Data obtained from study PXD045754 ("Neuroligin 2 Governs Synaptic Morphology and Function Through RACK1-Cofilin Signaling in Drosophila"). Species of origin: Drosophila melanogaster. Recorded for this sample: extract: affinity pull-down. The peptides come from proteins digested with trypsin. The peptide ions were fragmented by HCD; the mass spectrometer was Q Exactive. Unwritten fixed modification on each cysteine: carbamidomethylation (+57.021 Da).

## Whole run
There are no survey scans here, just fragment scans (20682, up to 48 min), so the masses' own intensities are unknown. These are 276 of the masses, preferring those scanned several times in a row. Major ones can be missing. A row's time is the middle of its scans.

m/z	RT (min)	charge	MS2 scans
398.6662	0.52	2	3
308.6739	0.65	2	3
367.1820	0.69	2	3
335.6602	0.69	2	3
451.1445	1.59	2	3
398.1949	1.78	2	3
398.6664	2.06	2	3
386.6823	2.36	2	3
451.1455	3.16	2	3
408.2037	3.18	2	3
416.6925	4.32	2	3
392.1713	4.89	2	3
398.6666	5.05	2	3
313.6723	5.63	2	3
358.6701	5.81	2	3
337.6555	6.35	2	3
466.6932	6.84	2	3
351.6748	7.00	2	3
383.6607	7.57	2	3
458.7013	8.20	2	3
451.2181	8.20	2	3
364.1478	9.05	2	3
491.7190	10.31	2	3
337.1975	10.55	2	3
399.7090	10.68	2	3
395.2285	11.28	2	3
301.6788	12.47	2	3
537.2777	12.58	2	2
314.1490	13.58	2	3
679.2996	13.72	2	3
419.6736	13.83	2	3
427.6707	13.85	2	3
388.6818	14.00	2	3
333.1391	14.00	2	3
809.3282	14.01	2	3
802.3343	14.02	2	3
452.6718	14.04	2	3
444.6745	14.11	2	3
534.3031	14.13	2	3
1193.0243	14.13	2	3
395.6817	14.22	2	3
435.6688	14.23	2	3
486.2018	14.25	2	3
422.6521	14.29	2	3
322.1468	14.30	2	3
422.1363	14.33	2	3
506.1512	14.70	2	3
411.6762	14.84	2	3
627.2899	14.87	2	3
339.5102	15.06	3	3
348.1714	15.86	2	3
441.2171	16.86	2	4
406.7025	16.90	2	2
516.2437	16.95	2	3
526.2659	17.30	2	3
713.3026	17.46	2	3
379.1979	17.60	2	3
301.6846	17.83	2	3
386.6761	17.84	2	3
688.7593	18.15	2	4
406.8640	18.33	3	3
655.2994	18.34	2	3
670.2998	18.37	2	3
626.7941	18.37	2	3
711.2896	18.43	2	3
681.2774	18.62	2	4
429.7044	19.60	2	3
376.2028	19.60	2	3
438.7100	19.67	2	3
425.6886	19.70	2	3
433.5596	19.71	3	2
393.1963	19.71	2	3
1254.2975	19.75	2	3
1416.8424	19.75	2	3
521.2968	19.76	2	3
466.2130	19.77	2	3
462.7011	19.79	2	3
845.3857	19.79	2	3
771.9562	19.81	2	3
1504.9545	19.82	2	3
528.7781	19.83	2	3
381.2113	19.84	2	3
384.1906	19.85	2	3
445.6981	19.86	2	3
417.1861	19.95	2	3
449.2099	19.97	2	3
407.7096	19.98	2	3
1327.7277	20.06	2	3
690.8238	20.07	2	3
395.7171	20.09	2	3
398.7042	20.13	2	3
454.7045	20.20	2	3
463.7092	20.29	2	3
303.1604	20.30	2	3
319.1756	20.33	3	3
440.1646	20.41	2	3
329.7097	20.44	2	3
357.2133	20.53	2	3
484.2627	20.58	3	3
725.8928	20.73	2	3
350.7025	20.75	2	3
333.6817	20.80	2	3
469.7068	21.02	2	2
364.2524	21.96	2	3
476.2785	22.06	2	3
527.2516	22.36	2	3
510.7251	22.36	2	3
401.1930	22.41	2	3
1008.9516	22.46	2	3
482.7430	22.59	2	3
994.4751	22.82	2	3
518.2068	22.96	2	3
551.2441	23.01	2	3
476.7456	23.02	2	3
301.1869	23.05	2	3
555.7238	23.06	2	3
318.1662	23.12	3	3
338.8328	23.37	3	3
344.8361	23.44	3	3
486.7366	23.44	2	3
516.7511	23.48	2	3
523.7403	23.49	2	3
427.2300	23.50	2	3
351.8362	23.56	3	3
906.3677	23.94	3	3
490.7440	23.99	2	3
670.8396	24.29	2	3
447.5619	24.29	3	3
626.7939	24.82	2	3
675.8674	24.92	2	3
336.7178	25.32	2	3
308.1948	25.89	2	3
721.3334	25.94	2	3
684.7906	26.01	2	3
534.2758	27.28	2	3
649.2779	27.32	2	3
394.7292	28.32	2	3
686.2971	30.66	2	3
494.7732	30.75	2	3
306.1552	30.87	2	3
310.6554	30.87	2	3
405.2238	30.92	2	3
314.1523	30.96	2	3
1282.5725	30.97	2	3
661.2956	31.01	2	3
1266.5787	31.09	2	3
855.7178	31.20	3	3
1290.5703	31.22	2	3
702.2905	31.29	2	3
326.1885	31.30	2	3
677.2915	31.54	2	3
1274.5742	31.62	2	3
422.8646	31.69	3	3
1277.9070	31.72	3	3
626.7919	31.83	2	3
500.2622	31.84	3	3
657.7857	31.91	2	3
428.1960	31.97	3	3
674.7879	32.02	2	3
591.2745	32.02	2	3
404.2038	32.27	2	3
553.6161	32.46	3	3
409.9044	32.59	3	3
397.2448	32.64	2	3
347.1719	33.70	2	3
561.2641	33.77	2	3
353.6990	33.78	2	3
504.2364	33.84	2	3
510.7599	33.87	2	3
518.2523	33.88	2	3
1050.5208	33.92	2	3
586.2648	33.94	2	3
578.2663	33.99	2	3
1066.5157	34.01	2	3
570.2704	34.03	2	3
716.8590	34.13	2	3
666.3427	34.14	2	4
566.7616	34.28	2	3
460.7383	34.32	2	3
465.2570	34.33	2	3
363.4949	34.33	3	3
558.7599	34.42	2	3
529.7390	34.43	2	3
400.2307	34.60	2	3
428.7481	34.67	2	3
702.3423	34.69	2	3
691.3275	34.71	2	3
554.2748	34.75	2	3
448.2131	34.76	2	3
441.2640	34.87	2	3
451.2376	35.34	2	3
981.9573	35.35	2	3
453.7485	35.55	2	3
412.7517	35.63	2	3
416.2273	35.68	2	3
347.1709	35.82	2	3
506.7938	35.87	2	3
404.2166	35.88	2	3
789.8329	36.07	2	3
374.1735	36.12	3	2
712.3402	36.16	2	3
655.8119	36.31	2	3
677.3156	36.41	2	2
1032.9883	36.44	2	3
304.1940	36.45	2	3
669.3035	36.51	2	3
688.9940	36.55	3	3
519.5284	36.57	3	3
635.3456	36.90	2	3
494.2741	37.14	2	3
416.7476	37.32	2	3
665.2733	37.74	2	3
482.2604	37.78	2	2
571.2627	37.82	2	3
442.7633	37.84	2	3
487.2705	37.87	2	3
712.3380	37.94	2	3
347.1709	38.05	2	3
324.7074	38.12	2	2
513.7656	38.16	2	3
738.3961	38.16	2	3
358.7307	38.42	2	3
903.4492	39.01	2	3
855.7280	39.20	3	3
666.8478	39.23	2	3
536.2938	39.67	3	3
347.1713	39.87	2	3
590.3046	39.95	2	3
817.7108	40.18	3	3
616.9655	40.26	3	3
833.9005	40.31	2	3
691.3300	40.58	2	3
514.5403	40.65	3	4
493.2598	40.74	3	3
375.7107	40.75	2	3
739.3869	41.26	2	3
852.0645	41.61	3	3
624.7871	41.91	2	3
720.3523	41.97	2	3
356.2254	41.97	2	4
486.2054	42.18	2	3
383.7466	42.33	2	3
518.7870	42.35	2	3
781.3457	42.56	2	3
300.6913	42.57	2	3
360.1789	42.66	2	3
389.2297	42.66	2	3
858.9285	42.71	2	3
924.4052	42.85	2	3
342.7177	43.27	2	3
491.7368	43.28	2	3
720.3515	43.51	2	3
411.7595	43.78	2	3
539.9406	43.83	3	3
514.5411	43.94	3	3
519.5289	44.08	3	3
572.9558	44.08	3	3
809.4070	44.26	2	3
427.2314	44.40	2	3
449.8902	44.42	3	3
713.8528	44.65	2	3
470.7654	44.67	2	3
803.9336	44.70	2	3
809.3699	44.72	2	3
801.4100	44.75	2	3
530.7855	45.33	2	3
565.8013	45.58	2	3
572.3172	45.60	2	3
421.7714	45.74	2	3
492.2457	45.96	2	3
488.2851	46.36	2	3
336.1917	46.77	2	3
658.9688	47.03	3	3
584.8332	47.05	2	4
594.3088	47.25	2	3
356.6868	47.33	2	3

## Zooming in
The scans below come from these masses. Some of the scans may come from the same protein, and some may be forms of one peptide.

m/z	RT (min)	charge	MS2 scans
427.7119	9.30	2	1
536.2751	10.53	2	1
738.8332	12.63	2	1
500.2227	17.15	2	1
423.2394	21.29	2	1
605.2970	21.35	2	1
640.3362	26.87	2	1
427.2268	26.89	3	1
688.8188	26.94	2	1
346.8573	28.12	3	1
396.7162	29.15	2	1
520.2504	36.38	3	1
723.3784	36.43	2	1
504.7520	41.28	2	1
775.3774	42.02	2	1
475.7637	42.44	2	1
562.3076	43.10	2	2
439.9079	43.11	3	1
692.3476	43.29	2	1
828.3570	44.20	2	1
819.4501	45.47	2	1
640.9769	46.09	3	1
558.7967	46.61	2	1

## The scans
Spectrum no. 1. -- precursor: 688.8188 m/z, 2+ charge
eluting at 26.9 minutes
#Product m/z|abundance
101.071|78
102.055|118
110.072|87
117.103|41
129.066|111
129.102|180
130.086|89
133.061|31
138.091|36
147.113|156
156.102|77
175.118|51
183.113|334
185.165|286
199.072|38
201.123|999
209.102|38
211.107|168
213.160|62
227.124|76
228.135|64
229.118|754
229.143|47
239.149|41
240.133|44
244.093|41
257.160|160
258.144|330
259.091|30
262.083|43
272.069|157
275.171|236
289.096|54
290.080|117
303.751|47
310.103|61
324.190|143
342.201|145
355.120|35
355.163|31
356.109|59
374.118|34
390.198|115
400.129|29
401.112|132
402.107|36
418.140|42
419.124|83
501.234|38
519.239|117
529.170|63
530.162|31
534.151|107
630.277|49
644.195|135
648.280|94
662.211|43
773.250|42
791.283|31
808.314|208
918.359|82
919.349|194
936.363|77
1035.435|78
First choice: EVLVQCEEDQK
Conf.: 99%
From: Paramyosin, long form (Prm, P35415)
Annotated peaks: y1+ (147.11), y2+ (275.17), y3+ (390.20), y4+ (519.24), y5+ (648.28), y6+ (808.31), y7+ (936.36), y8+ (1035.44), b2+ (229.12), b3+ (342.20), y1-H2O+ (129.10), y1-NH3+ (130.09), y2-H2O+ (257.16), y2-NH3+ (258.14), y4-H2O+ (501.23), y5-H2O+ (630.28), y6-NH3+ (791.28), y7-H2O+ (918.36), y7-NH3+ (919.35), b2-H2O+ (211.11), b3-H2O+ (324.19), a1+ (102.06), a2+ (201.12), VL-CO internal (185.17), VL internal (213.16), VQ internal (228.14), DQ internal (244.09), EE internal (259.09), CE-CO internal (262.08), CE-H2O internal (272.07), QC internal (289.10), CE internal (290.08), EED-H2O internal (356.11), EED internal (374.12), QCE-H2O internal (400.13), CEE-H2O internal (401.11), QCE internal (418.14), CEE internal (419.12), CEED internal (534.15), immonium Q (101.07)

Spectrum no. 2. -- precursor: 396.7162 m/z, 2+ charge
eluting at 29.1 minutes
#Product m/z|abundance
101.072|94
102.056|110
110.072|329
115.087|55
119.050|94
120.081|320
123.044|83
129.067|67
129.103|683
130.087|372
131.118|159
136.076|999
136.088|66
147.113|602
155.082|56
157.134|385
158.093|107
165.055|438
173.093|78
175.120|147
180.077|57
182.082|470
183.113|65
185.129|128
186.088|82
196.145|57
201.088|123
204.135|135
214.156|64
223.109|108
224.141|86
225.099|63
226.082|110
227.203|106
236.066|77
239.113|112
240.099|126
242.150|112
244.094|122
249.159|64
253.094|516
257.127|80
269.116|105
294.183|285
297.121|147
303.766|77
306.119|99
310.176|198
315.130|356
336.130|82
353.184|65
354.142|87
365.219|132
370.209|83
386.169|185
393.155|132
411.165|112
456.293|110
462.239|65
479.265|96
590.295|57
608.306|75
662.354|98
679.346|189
First choice: LAENAFK
Conf.: 99%
From: Ornithine aminotransferase, mitochondrial (Oat, Q9VW26)
Annotated peaks: y1+ (147.11), y2+ (294.18), y3+ (365.22), y4+ (479.27), y5+ (608.31), y6+ (679.35), b2+ (185.13), y1-H2O+ (129.10), y1-NH3+ (130.09), y4-NH3+ (462.24), y5-H2O+ (590.30), a2+ (157.13), AEN-H2O internal (297.12), AEN internal (315.13), AENA internal (386.17), immonium E (102.06), immonium F (120.08)

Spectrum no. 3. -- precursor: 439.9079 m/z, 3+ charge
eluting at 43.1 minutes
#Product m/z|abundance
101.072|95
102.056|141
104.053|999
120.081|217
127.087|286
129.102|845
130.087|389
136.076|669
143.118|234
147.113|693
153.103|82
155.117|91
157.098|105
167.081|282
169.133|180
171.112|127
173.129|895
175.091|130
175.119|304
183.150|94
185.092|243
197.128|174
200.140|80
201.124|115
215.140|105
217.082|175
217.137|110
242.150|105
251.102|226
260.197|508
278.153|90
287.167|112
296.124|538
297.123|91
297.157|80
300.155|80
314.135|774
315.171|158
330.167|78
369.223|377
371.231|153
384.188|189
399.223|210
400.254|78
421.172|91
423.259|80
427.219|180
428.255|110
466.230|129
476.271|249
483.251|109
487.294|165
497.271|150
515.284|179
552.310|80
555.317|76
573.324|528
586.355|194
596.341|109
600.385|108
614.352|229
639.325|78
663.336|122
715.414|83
First choice: KGELSVMPSEIK
Conf.: 99%
From: Lysine--tRNA ligase (Aats-lys-RC, G7H7Z0)
Annotated peaks: y1+ (147.11), y2+ (260.20), y4+ (476.27), y5+ (573.32), y5++ (287.17), b3+ (315.17), b4+ (428.26), b5+ (515.28), b6+ (614.35), y1-H2O+ (129.10), y1-NH3+ (130.09), y3-H2O+ (371.23), y5-H2O+ (555.32), b3-H2O+ (297.16), b5-H2O+ (497.27), b6-H2O+ (596.34), a4+ (400.25), a6+ (586.36), PSE-H2O internal (296.12), GEL internal (300.16), PSE internal (314.14), ELS internal (330.17), PSEI internal (427.22), immonium E (102.06), immonium M (104.05)

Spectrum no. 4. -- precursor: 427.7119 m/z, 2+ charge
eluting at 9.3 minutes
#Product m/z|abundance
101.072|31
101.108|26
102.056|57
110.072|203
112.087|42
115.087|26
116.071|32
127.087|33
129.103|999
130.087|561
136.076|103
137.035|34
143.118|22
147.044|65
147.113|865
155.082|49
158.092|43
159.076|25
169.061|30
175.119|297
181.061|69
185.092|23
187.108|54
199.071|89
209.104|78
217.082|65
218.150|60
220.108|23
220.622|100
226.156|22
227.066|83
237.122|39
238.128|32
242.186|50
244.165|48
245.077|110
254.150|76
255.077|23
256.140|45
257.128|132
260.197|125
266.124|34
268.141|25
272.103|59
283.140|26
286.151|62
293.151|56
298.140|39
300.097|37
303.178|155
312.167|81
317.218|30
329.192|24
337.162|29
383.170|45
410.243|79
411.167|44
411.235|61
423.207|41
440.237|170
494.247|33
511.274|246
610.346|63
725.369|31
First choice: EDVAHQR
Conf.: 90%
From: Putative thrombospondin (Tsp, Q968S4)
Annotated peaks: y1+ (175.12), y2+ (303.18), y3+ (440.24), y4+ (511.27), y4++ (256.14), y5+ (610.35), y6+ (725.37), b2+ (245.08), y1-NH3+ (158.09), y2-NH3+ (286.15), y3-NH3+ (423.21), y4-NH3+ (494.25), b2-H2O+ (227.07), a1+ (102.06), a2+ (217.08), AHQ internal (337.16), immonium Q (101.07), immonium H (110.07), immonium R-NH3 (112.09)

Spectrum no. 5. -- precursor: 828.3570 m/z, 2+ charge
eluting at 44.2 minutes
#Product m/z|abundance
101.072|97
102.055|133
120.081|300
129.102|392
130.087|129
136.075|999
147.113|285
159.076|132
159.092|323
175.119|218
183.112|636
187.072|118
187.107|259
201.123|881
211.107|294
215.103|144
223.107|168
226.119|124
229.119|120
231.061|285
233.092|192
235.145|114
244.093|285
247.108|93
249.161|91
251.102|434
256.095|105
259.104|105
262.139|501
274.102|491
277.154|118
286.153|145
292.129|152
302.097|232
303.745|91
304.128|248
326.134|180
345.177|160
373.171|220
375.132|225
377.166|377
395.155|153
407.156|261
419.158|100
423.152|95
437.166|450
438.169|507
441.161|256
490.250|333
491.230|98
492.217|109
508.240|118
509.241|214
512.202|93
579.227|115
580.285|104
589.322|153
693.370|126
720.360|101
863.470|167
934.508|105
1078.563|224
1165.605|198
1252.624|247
First choice: EVDDAYDQMVIDDK
Conf.: 99%
From: Myosin regulatory light chain 2 (Mlc2, P18432)
Annotated peaks: y1+ (147.11), y2+ (262.14), y3+ (377.17), y4+ (490.25), y5+ (589.32), y6+ (720.36), b2+ (229.12), y1-H2O+ (129.10), y1-NH3+ (130.09), b2-H2O+ (211.11), b3-H2O+ (326.13), b4-H2O+ (441.16), b5-H2O+ (512.20), a1+ (102.06), a2+ (201.12), DDA internal (302.10), DQM internal (375.13), YDQ internal (407.16), immonium Q (101.07), immonium Y (136.08)

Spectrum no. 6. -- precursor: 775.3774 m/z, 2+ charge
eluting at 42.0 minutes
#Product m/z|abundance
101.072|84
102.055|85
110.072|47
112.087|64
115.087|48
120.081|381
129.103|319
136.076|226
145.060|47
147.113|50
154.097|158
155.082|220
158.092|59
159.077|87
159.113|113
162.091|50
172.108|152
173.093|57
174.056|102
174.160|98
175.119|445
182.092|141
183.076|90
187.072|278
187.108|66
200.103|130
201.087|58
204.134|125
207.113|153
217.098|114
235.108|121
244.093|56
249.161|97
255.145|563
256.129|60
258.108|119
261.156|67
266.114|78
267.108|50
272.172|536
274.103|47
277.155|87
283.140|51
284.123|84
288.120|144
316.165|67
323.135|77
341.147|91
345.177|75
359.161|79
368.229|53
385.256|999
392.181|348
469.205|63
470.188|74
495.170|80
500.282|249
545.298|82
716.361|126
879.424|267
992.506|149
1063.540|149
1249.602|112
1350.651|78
First choice: QATGEAIYTDDIPR
Conf.: 99%
From: Xanthine dehydrogenase (ry, P10351)
Annotated peaks: y1+ (175.12), y2+ (272.17), y3+ (385.26), y4+ (500.28), y6+ (716.36), y7+ (879.42), y8+ (992.51), y9+ (1063.54), y11+ (1249.60), y12+ (1350.65), b2+ (200.10), y1-NH3+ (158.09), y2-NH3+ (255.15), y3-NH3+ (368.23), b2-H2O+ (182.09), b2-NH3+ (183.08), b3-H2O+ (283.14), b3-NH3+ (284.12), b4-NH3+ (341.15), b5-H2O+ (469.21), b5-NH3+ (470.19), a1+ (101.07), a2+ (172.11), AT-H2O internal (155.08), TG internal (159.08), AT internal (173.09), GE internal (187.07), EA internal (201.09), IY-CO internal (249.16), GEA internal (258.11), IY internal (277.16), TGE internal (288.12), YTDD internal (495.17), immonium E (102.06), immonium R-NH3 (112.09), immonium Y (136.08)

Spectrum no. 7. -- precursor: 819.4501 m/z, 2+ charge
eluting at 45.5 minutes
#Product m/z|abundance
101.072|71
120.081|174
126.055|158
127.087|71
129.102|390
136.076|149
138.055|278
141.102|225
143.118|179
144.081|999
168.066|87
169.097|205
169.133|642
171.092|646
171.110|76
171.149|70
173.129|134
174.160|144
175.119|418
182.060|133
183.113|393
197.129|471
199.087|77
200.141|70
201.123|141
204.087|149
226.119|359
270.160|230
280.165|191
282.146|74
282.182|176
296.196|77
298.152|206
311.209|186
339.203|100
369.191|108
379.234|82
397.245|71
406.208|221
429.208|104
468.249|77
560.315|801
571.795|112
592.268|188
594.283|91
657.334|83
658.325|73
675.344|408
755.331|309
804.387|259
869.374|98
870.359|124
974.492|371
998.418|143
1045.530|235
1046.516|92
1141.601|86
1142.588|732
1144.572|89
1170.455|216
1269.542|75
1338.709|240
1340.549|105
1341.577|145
First choice: VTVPVPAGIEN[Deamidated]GQTVR
Conf.: 99%
From: DnaJ homolog l(2)tid, mitochondrial (l(2)tid, Q27237)
Annotated peaks: y1+ (175.12), y5+ (560.32), y6+ (675.34), y7+ (804.39), y9+ (974.49), y10+ (1045.53), y11+ (1142.59), y11++ (571.80), y13+ (1338.71), b2+ (201.12), b4+ (397.25), y6-H2O+ (657.33), b2-H2O+ (183.11), b3-H2O+ (282.18), b4-H2O+ (379.23), a2+ (173.13), PAG internal (226.12), VPV internal (296.20), PAGI internal (339.20), PAGIE internal (468.25), immonium Q (101.07)

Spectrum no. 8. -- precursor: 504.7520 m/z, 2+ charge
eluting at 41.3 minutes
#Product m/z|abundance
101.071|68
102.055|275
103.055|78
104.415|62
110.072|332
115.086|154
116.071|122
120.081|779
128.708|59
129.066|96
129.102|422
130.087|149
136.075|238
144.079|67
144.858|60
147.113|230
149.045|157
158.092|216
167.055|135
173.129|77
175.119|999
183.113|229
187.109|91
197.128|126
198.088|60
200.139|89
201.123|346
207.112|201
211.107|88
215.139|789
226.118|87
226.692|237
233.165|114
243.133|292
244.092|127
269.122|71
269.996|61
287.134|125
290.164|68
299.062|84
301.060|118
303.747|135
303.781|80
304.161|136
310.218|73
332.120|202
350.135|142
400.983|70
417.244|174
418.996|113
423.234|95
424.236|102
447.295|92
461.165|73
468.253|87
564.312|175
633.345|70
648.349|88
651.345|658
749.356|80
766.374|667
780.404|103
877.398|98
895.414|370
First choice: LEDSFIER
Conf.: 99%
From: Ribosome quality control complex subunit NEMF homolog (Clbn, Q9VBX1)
Annotated peaks: y1+ (175.12), y2+ (304.16), y3+ (417.24), y4+ (564.31), y5+ (651.35), y6+ (766.37), y7+ (895.41), b2+ (243.13), y1-NH3+ (158.09), y2-NH3+ (287.13), y7-H2O+ (877.40), a2+ (215.14), DSF internal (350.14), immonium E (102.06), immonium F (120.08)

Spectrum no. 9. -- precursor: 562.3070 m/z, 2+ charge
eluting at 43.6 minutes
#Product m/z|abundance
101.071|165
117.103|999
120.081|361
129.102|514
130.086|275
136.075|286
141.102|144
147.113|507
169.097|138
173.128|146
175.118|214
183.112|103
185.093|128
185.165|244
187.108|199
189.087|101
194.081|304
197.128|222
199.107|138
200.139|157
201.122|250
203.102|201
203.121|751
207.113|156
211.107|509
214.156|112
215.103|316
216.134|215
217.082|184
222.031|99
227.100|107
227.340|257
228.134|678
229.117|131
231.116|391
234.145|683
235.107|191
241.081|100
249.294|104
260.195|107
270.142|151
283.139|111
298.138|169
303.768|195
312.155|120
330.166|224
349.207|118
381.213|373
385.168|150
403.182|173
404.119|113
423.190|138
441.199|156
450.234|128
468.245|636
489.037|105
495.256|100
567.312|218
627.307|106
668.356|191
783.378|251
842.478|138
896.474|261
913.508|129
First choice: VQLDTVSFSK
Conf.: 90%
From: Paramyosin, long form (Prm, P35415)
Annotated peaks: y1+ (147.11), y2+ (234.15), y3+ (381.21), y4+ (468.25), y5+ (567.31), y6+ (668.36), y8+ (896.47), b2+ (228.13), y1-H2O+ (129.10), y1-NH3+ (130.09), y2-H2O+ (216.13), y4-H2O+ (450.23), b2-NH3+ (211.11), a2+ (200.14), LDT-H2O internal (312.16), LDT internal (330.17), DTVS internal (403.18), immonium Q (101.07), immonium F (120.08)

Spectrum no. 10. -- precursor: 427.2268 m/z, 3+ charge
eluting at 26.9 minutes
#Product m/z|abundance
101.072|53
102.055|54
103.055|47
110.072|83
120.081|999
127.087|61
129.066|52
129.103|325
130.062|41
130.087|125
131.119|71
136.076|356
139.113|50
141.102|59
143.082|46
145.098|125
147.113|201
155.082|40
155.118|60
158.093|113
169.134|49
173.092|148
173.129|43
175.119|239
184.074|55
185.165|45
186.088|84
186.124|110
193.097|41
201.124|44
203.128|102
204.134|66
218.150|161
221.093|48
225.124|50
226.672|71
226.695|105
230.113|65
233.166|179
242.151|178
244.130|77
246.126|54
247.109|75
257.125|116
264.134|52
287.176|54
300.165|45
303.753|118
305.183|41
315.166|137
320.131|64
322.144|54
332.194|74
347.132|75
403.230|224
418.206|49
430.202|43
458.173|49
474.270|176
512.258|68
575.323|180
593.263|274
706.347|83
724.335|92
First choice: IQYGGSVTAANAK
Conf.: 99%
From: Triosephosphate isomerase (Tpi, P29613)
Annotated peaks: y1+ (147.11), y2+ (218.15), y3+ (332.19), y4+ (403.23), y5+ (474.27), b2+ (242.15), y1-H2O+ (129.10), y1-NH3+ (130.09), y2-NH3+ (201.12), y3-NH3+ (315.17), b2-NH3+ (225.12), GSV internal (244.13), AAN internal (257.13), immonium Q (101.07), immonium Y (136.08)

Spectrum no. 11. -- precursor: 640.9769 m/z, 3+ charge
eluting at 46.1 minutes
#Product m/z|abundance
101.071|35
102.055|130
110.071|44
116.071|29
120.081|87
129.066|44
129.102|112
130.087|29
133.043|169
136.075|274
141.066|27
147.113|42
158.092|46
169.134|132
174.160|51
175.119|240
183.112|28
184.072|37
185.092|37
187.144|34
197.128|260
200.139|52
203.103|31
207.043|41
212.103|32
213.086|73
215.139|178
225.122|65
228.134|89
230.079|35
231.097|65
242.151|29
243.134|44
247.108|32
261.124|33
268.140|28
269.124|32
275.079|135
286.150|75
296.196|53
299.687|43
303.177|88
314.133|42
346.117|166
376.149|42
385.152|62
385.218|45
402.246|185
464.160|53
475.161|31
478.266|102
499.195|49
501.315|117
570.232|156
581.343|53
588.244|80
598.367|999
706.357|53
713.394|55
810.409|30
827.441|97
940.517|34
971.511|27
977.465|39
First choice: EICNAYTELNDPVVQR
Conf.: 99%
From: Lysine--tRNA ligase (Aats-lys-RC, G7H7Z0)
Annotated peaks: y1+ (175.12), y2+ (303.18), y3+ (402.25), y4+ (501.32), y5+ (598.37), y5++ (299.69), y6+ (713.39), y7+ (827.44), y8+ (940.52), b2+ (243.13), b5+ (588.24), y1-NH3+ (158.09), y2-NH3+ (286.15), y3-NH3+ (385.22), y5-NH3+ (581.34), y7-NH3+ (810.41), b2-H2O+ (225.12), b3-H2O+ (385.15), b4-H2O+ (499.20), b5-H2O+ (570.23), a1+ (102.06), a2+ (215.14), PV-CO internal (169.13), DP-CO internal (185.09), PV internal (197.13), LN-CO internal (200.14), TE-CO internal (203.10), DP internal (213.09), LN internal (228.13), ND internal (230.08), TE internal (231.10), CN internal (275.08), PVV internal (296.20), CNA internal (346.12), immonium Q (101.07), immonium C(cam) (133.04), immonium Y (136.08)

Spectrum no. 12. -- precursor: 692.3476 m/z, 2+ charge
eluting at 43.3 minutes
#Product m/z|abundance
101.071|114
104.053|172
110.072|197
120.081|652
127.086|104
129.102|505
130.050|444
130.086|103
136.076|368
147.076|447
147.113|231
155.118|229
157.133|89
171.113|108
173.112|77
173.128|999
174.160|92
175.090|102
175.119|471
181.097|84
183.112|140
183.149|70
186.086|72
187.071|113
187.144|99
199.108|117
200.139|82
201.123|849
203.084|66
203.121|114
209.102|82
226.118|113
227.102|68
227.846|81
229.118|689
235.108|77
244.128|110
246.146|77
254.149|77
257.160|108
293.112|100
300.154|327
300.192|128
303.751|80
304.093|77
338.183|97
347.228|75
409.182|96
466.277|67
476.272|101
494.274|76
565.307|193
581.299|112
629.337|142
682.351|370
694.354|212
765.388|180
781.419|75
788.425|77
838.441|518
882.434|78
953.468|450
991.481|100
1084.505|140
First choice: SIVMANYEETVK
Conf.: 99%
From: 4-hydroxyphenylpyruvate dioxygenase (Hpd, Q9VPF3)
Annotated peaks: y1+ (147.11), y3+ (347.23), y4+ (476.27), y7+ (882.43), y8+ (953.47), y9+ (1084.51), b2+ (201.12), b3+ (300.19), y1-H2O+ (129.10), y1-NH3+ (130.09), b2-H2O+ (183.11), a2+ (173.13), immonium M (104.05), immonium Y (136.08)

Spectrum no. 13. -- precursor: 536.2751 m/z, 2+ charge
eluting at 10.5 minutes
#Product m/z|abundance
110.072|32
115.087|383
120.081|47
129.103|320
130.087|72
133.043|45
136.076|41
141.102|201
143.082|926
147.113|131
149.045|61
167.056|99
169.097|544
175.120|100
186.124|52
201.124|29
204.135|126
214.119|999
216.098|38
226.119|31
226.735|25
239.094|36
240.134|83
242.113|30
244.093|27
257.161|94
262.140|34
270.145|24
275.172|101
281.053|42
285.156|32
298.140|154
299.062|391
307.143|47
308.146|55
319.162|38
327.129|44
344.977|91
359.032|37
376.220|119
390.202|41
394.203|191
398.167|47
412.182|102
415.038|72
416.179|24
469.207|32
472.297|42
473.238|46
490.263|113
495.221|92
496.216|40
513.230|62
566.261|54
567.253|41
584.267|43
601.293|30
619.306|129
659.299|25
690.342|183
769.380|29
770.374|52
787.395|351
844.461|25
First choice: AAAAPAENTAGK
Conf.: 99%
From: Lysine--tRNA ligase (Aats-lys-RC, G7H7Z0)
Annotated peaks: y1+ (147.11), y2+ (204.14), y3+ (275.17), y4+ (376.22), y5+ (490.26), y6+ (619.31), y7+ (690.34), y8+ (787.40), y8++ (394.20), b2+ (143.08), b3+ (214.12), b4+ (285.16), y1-H2O+ (129.10), y1-NH3+ (130.09), y3-H2O+ (257.16), y5-NH3+ (473.24), y6-H2O+ (601.29), y8-H2O+ (769.38), y8-NH3+ (770.37), a2+ (115.09), a3+ (186.12), AP-CO internal (141.10), AP internal (169.10), NT internal (216.10), AAP internal (240.13), EN internal (244.09), PAE internal (298.14), PAEN internal (412.18), AENT internal (416.18), PAENT internal (513.23), PAENTA internal (584.27)

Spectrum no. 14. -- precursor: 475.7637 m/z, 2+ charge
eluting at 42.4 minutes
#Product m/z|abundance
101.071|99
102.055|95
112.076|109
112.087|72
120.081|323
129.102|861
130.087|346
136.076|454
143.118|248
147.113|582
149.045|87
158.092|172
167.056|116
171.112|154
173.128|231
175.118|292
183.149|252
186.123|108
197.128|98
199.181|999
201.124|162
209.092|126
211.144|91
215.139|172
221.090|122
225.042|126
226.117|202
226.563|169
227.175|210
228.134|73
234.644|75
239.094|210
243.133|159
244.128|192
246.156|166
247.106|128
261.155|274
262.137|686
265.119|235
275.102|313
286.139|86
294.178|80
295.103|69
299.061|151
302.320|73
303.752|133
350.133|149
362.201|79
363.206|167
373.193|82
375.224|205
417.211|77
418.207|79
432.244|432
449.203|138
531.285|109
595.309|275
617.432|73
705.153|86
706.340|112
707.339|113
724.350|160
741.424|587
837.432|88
First choice: LLEYGLDK
Conf.: 99%
From: Syncrip, isoform J (Syp, A0A0B4KHT5)
Annotated peaks: y1+ (147.11), y2+ (262.14), y3+ (375.22), y4+ (432.24), y5+ (595.31), y6+ (724.35), y7+ (837.43), b2+ (227.18), y1-H2O+ (129.10), y1-NH3+ (130.09), y2-H2O+ (244.13), y6-H2O+ (706.34), a2+ (199.18), GLD internal (286.14), EYG internal (350.13), YGLD internal (449.20), immonium E (102.06), immonium Y (136.08)

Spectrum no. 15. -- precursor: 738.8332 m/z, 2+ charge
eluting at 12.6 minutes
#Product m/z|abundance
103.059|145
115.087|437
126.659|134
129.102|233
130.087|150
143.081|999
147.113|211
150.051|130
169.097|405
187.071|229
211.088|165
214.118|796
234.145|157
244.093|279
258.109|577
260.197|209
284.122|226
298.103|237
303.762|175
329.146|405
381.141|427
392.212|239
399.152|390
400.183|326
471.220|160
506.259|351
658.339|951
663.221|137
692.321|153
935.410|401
First choice: AAAADAAGDAADNGTSK
Conf.: 99%
From: Bacchus (Bacc, Q9VQF7)
Annotated peaks: y1+ (147.11), y2+ (234.15), y4+ (392.21), y5+ (506.26), y7+ (692.32), y10+ (935.41), b2+ (143.08), b3+ (214.12), b5+ (400.18), b6+ (471.22), y1-H2O+ (129.10), y1-NH3+ (130.09), a2+ (115.09), AD internal (187.07), AGD internal (244.09), AAD internal (258.11), AAAD internal (329.15)

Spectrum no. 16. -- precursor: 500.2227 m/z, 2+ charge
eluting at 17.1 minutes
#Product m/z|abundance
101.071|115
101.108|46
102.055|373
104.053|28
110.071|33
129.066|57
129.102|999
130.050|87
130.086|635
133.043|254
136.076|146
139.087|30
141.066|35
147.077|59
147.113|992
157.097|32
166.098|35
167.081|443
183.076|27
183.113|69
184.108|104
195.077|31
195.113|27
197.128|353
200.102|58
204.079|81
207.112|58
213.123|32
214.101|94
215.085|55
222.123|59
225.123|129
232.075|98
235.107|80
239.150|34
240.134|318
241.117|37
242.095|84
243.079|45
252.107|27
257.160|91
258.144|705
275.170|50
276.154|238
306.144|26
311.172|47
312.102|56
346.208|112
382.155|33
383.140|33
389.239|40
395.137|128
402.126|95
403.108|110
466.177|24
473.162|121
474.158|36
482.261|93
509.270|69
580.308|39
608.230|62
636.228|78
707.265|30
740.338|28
First choice: QMCAYAQK
Conf.: 99%
From: Triosephosphate isomerase (Tpi, P29613)
Annotated peaks: y1+ (147.11), y2+ (275.17), y3+ (346.21), y4+ (509.27), y5+ (580.31), y6+ (740.34), y1-H2O+ (129.10), y1-NH3+ (130.09), y2-H2O+ (257.16), y2-NH3+ (258.14), b2-H2O+ (242.10), b2-NH3+ (243.08), b3-H2O+ (402.13), b3-NH3+ (403.11), b4-H2O+ (473.16), b5-H2O+ (636.23), b6-H2O+ (707.27), a1+ (101.07), AQ internal (200.10), CA-CO internal (204.08), AY-CO internal (207.11), CA internal (232.08), AY internal (235.11), AYA internal (306.14), CAY internal (395.14), CAYA internal (466.18), immonium K (101.11), immonium M (104.05), immonium C(cam) (133.04), immonium Y (136.08)

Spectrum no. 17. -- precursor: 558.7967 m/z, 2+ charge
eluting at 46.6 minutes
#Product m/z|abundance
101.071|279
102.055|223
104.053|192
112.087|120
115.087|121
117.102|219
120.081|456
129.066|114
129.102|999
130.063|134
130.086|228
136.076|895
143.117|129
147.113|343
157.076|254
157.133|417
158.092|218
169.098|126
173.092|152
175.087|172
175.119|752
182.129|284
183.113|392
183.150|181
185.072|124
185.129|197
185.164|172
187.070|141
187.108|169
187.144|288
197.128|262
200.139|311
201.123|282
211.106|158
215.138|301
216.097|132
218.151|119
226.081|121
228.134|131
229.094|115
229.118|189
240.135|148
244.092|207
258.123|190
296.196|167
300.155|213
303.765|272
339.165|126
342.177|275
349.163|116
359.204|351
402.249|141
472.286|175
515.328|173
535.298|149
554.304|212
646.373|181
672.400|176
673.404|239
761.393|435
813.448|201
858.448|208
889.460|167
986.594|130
First choice: QVQDMLGIGR
Conf.: 99%
From: Protein transport protein SEC23 (Sec23, A0A0B4K5Z8)
Annotated peaks: y1+ (175.12), y4+ (402.25), y5+ (515.33), y6+ (646.37), y7+ (761.39), y8+ (889.46), b2+ (228.13), y1-NH3+ (158.09), b2-NH3+ (211.11), b3-NH3+ (339.17), a1+ (101.07), a2+ (200.14), immonium M (104.05), immonium R-NH3 (112.09)

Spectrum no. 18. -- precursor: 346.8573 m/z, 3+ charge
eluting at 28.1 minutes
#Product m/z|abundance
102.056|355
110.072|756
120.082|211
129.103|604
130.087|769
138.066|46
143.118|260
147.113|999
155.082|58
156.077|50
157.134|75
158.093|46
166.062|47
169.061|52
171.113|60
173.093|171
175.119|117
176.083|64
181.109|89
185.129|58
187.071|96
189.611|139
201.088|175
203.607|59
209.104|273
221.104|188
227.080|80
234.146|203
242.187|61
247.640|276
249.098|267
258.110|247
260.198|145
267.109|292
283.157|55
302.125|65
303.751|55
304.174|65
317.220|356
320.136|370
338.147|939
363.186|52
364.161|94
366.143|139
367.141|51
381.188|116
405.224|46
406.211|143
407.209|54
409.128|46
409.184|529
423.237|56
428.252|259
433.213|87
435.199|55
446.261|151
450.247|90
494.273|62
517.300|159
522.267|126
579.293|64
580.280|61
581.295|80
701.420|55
First choice: AEHALAEGLK
Conf.: 99%
From: Triosephosphate isomerase (Tpi, P29613)
Annotated peaks: y1+ (147.11), y2+ (260.20), y3+ (317.22), y4+ (446.26), y5+ (517.30), y7+ (701.42), b2+ (201.09), b3+ (338.15), b4+ (409.18), b5+ (522.27), y1-H2O+ (129.10), y1-NH3+ (130.09), y2-H2O+ (242.19), y4-H2O+ (428.25), b3-H2O+ (320.14), b8-H2O++ (381.19), a2+ (173.09), a5+ (494.27), GL-CO internal (143.12), AL-CO internal (157.13), EG-H2O internal (169.06), GL internal (171.11), HA-CO internal (181.11), AL internal (185.13), EG internal (187.07), HA internal (209.10), EH-H2O internal (249.10), AEG internal (258.11), EH internal (267.11), immonium E (102.06), immonium H (110.07)

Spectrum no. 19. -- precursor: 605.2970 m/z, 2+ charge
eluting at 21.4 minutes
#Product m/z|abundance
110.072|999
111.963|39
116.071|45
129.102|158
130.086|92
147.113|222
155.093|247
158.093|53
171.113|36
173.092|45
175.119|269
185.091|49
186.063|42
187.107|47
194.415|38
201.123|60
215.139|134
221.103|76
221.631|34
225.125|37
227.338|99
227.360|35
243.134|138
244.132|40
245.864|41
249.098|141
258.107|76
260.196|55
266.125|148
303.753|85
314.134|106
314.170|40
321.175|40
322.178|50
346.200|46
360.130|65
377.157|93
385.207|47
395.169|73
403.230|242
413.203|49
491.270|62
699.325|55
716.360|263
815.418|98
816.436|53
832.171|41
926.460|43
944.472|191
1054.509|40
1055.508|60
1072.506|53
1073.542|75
First choice: HQEVPTDVER
Conf.: 99%
From: Putative thrombospondin (Tsp, Q968S4)
Annotated peaks: y1+ (175.12), y3+ (403.23), y6+ (716.36), y7+ (815.42), y8+ (944.47), b2+ (266.13), b3+ (395.17), y1-NH3+ (158.09), y6-NH3+ (699.33), y8-H2O+ (926.46), y9-H2O+ (1054.51), y9-NH3+ (1055.51), b2-NH3+ (249.10), b3-H2O+ (377.16), QE internal (258.11), PTD internal (314.13), VPTD internal (413.20), immonium H (110.07)

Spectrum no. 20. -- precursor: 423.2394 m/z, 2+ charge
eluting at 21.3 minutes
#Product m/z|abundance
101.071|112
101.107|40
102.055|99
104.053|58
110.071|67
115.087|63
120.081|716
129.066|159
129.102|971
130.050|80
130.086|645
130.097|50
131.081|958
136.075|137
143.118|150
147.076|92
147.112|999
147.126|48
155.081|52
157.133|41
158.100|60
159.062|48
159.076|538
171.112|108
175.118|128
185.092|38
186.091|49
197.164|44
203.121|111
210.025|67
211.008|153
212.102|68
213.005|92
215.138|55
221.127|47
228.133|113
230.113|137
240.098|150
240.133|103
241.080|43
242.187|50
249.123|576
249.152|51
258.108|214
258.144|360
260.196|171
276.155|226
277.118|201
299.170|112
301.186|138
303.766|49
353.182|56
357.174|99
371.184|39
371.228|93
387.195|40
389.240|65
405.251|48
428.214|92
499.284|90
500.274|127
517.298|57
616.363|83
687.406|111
First choice: SAAVQELK
Conf.: 99%
From: Lysine--tRNA ligase (Aats-lys-RC, G7H7Z0)
Annotated peaks: y1+ (147.11), y2+ (260.20), y3+ (389.24), y4+ (517.30), y5+ (616.36), y6+ (687.41), b2+ (159.08), b3+ (230.11), y1-H2O+ (129.10), y1-NH3+ (130.09), y2-H2O+ (242.19), y3-H2O+ (371.23), y4-H2O+ (499.28), y4-NH3+ (500.27), b3-H2O+ (212.10), a2+ (131.08), AVQ internal (299.17), VQE internal (357.17), AVQE internal (428.21), immonium Q (101.07), immonium K (101.11), immonium E (102.06)

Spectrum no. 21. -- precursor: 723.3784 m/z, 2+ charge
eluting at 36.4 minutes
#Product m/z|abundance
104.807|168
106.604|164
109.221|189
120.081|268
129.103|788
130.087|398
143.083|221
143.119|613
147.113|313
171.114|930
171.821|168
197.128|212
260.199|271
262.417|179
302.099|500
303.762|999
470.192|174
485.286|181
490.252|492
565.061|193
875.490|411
First choice: VAADDVSAVKDDLK
Conf.: 90%
From: Bacchus (Bacc, Q9VQF7)
Annotated peaks: y1+ (147.11), y2+ (260.20), y4+ (490.25), y8+ (875.49), b2+ (171.11), y1-H2O+ (129.10), y1-NH3+ (130.09), a2+ (143.12), AA internal (143.08), ADD internal (302.10)

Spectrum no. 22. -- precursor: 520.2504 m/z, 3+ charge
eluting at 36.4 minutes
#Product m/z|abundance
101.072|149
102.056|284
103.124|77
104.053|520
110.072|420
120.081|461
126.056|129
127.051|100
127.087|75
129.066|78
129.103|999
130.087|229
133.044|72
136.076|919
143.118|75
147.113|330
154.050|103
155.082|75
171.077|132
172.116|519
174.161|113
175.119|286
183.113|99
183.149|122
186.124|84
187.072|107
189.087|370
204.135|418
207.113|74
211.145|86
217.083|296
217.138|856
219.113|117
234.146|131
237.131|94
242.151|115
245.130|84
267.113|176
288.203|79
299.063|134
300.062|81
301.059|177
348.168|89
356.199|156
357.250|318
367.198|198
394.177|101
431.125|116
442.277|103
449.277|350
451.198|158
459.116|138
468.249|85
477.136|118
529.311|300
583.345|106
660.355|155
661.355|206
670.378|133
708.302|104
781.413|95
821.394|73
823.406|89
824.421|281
First choice: MIQVHELGAEGCSK
Conf.: 99%
From: Protein transport protein SEC23 (Sec23, A0A0B4K5Z8)
Annotated peaks: y1+ (147.11), y2+ (234.15), y3+ (394.18), y4+ (451.20), y7+ (708.30), b2+ (245.13), y1-H2O+ (129.10), y1-NH3+ (130.09), a2+ (217.14), LGA internal (242.15), immonium Q (101.07), immonium E (102.06), immonium M (104.05), immonium H (110.07), immonium C(cam) (133.04)

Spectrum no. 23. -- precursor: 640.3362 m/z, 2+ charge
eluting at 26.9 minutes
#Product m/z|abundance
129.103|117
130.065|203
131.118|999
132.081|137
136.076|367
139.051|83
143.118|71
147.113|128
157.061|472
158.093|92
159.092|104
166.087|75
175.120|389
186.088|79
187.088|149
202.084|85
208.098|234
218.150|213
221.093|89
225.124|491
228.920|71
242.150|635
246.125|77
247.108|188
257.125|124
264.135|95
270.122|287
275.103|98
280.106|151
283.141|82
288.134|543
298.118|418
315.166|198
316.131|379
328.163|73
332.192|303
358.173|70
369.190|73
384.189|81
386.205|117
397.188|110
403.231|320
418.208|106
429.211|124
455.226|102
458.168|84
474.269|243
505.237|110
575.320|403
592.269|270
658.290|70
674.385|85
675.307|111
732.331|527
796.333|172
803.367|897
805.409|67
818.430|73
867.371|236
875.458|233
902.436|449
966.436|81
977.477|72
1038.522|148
Same neutral mass as scan 10, in a different charge state and at about the same time. The peaks in common include scan 10's b2+, y1+, y2+, y3+, y4+ and y5+.
First choice: IQYGGSVTAANAK
Conf.: 99%
From: Triosephosphate isomerase (Tpi, P29613)
Annotated peaks: y1+ (147.11), y2+ (218.15), y3+ (332.19), y4+ (403.23), y5+ (474.27), y6+ (575.32), y7+ (674.39), y9+ (818.43), y10+ (875.46), y11+ (1038.52), b2+ (242.15), y1-H2O+ (129.10), y3-NH3+ (315.17), y4-NH3+ (386.21), b2-NH3+ (225.12), GGS internal (202.08), AAN internal (257.13), AANA internal (328.16), TAAN internal (358.17), immonium Y (136.08)

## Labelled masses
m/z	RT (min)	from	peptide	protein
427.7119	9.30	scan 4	EDVAHQR	Tsp
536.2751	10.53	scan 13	AAAAPAENTAGK	Aats-lys-RC
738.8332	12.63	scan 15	AAAADAAGDAADNGTSK	Bacc
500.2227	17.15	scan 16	QMCAYAQK	Tpi
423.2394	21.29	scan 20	SAAVQELK	Aats-lys-RC
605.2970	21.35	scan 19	HQEVPTDVER	Tsp
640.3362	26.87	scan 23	IQYGGSVTAANAK	Tpi
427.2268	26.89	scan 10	IQYGGSVTAANAK	Tpi
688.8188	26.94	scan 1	EVLVQCEEDQK	Prm
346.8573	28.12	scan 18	AEHALAEGLK	Tpi
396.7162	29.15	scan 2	LAENAFK	Oat
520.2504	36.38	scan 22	MIQVHELGAEGCSK	Sec23
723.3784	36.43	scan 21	VAADDVSAVKDDLK	Bacc
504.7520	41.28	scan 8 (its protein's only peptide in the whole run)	LEDSFIER	Clbn (rests on one peptide)
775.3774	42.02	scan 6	QATGEAIYTDDIPR	ry
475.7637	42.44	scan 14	LLEYGLDK	Syp
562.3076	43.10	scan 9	VQLDTVSFSK	Prm
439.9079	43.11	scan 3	KGELSVMPSEIK	Aats-lys-RC
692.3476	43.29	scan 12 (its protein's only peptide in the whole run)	SIVMANYEETVK	Hpd (rests on one peptide)
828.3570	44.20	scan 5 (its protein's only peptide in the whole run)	EVDDAYDQMVIDDK	Mlc2 (rests on one peptide)
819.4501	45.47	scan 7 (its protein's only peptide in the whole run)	VTVPVPAGIEN[Deamidated]GQTVR	l(2)tid (rests on one peptide)
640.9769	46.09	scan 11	EICNAYTELNDPVVQR	Aats-lys-RC
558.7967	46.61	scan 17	QVQDMLGIGR	Sec23

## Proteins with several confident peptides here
- Scans 1 and 9: 2 peptides of Paramyosin, long form (Prm, P35415). These scans cover residues 225-234 and 779-789 of its 879 residues.
- Scans 3, 11, 13 and 20: 4 peptides of Lysine--tRNA ligase (Aats-lys-RC, G7H7Z0). These scans cover residues 63-74, 95-102, 209-220 and 510-525 of its 607 residues.
- Scans 4 and 19: 2 peptides of Putative thrombospondin (Tsp, Q968S4). These scans cover residues 225-234 and 264-270 of its 1060 residues.
- Scans 10, 16, 18 and 23: 3 peptides of Triosephosphate isomerase (Tpi, P29613). These scans cover residues 112-121, 145-152 and 205-217 of its 247 residues.
- Scans 15 and 21: 2 peptides of Bacchus (Bacc, Q9VQF7). These scans cover residues 18-31 and 40-56 of its 152 residues.
- Scans 17 and 22: 2 peptides of Protein transport protein SEC23 (Sec23, A0A0B4K5Z8). These scans cover residues 172-185 and 199-208 of its 781 residues.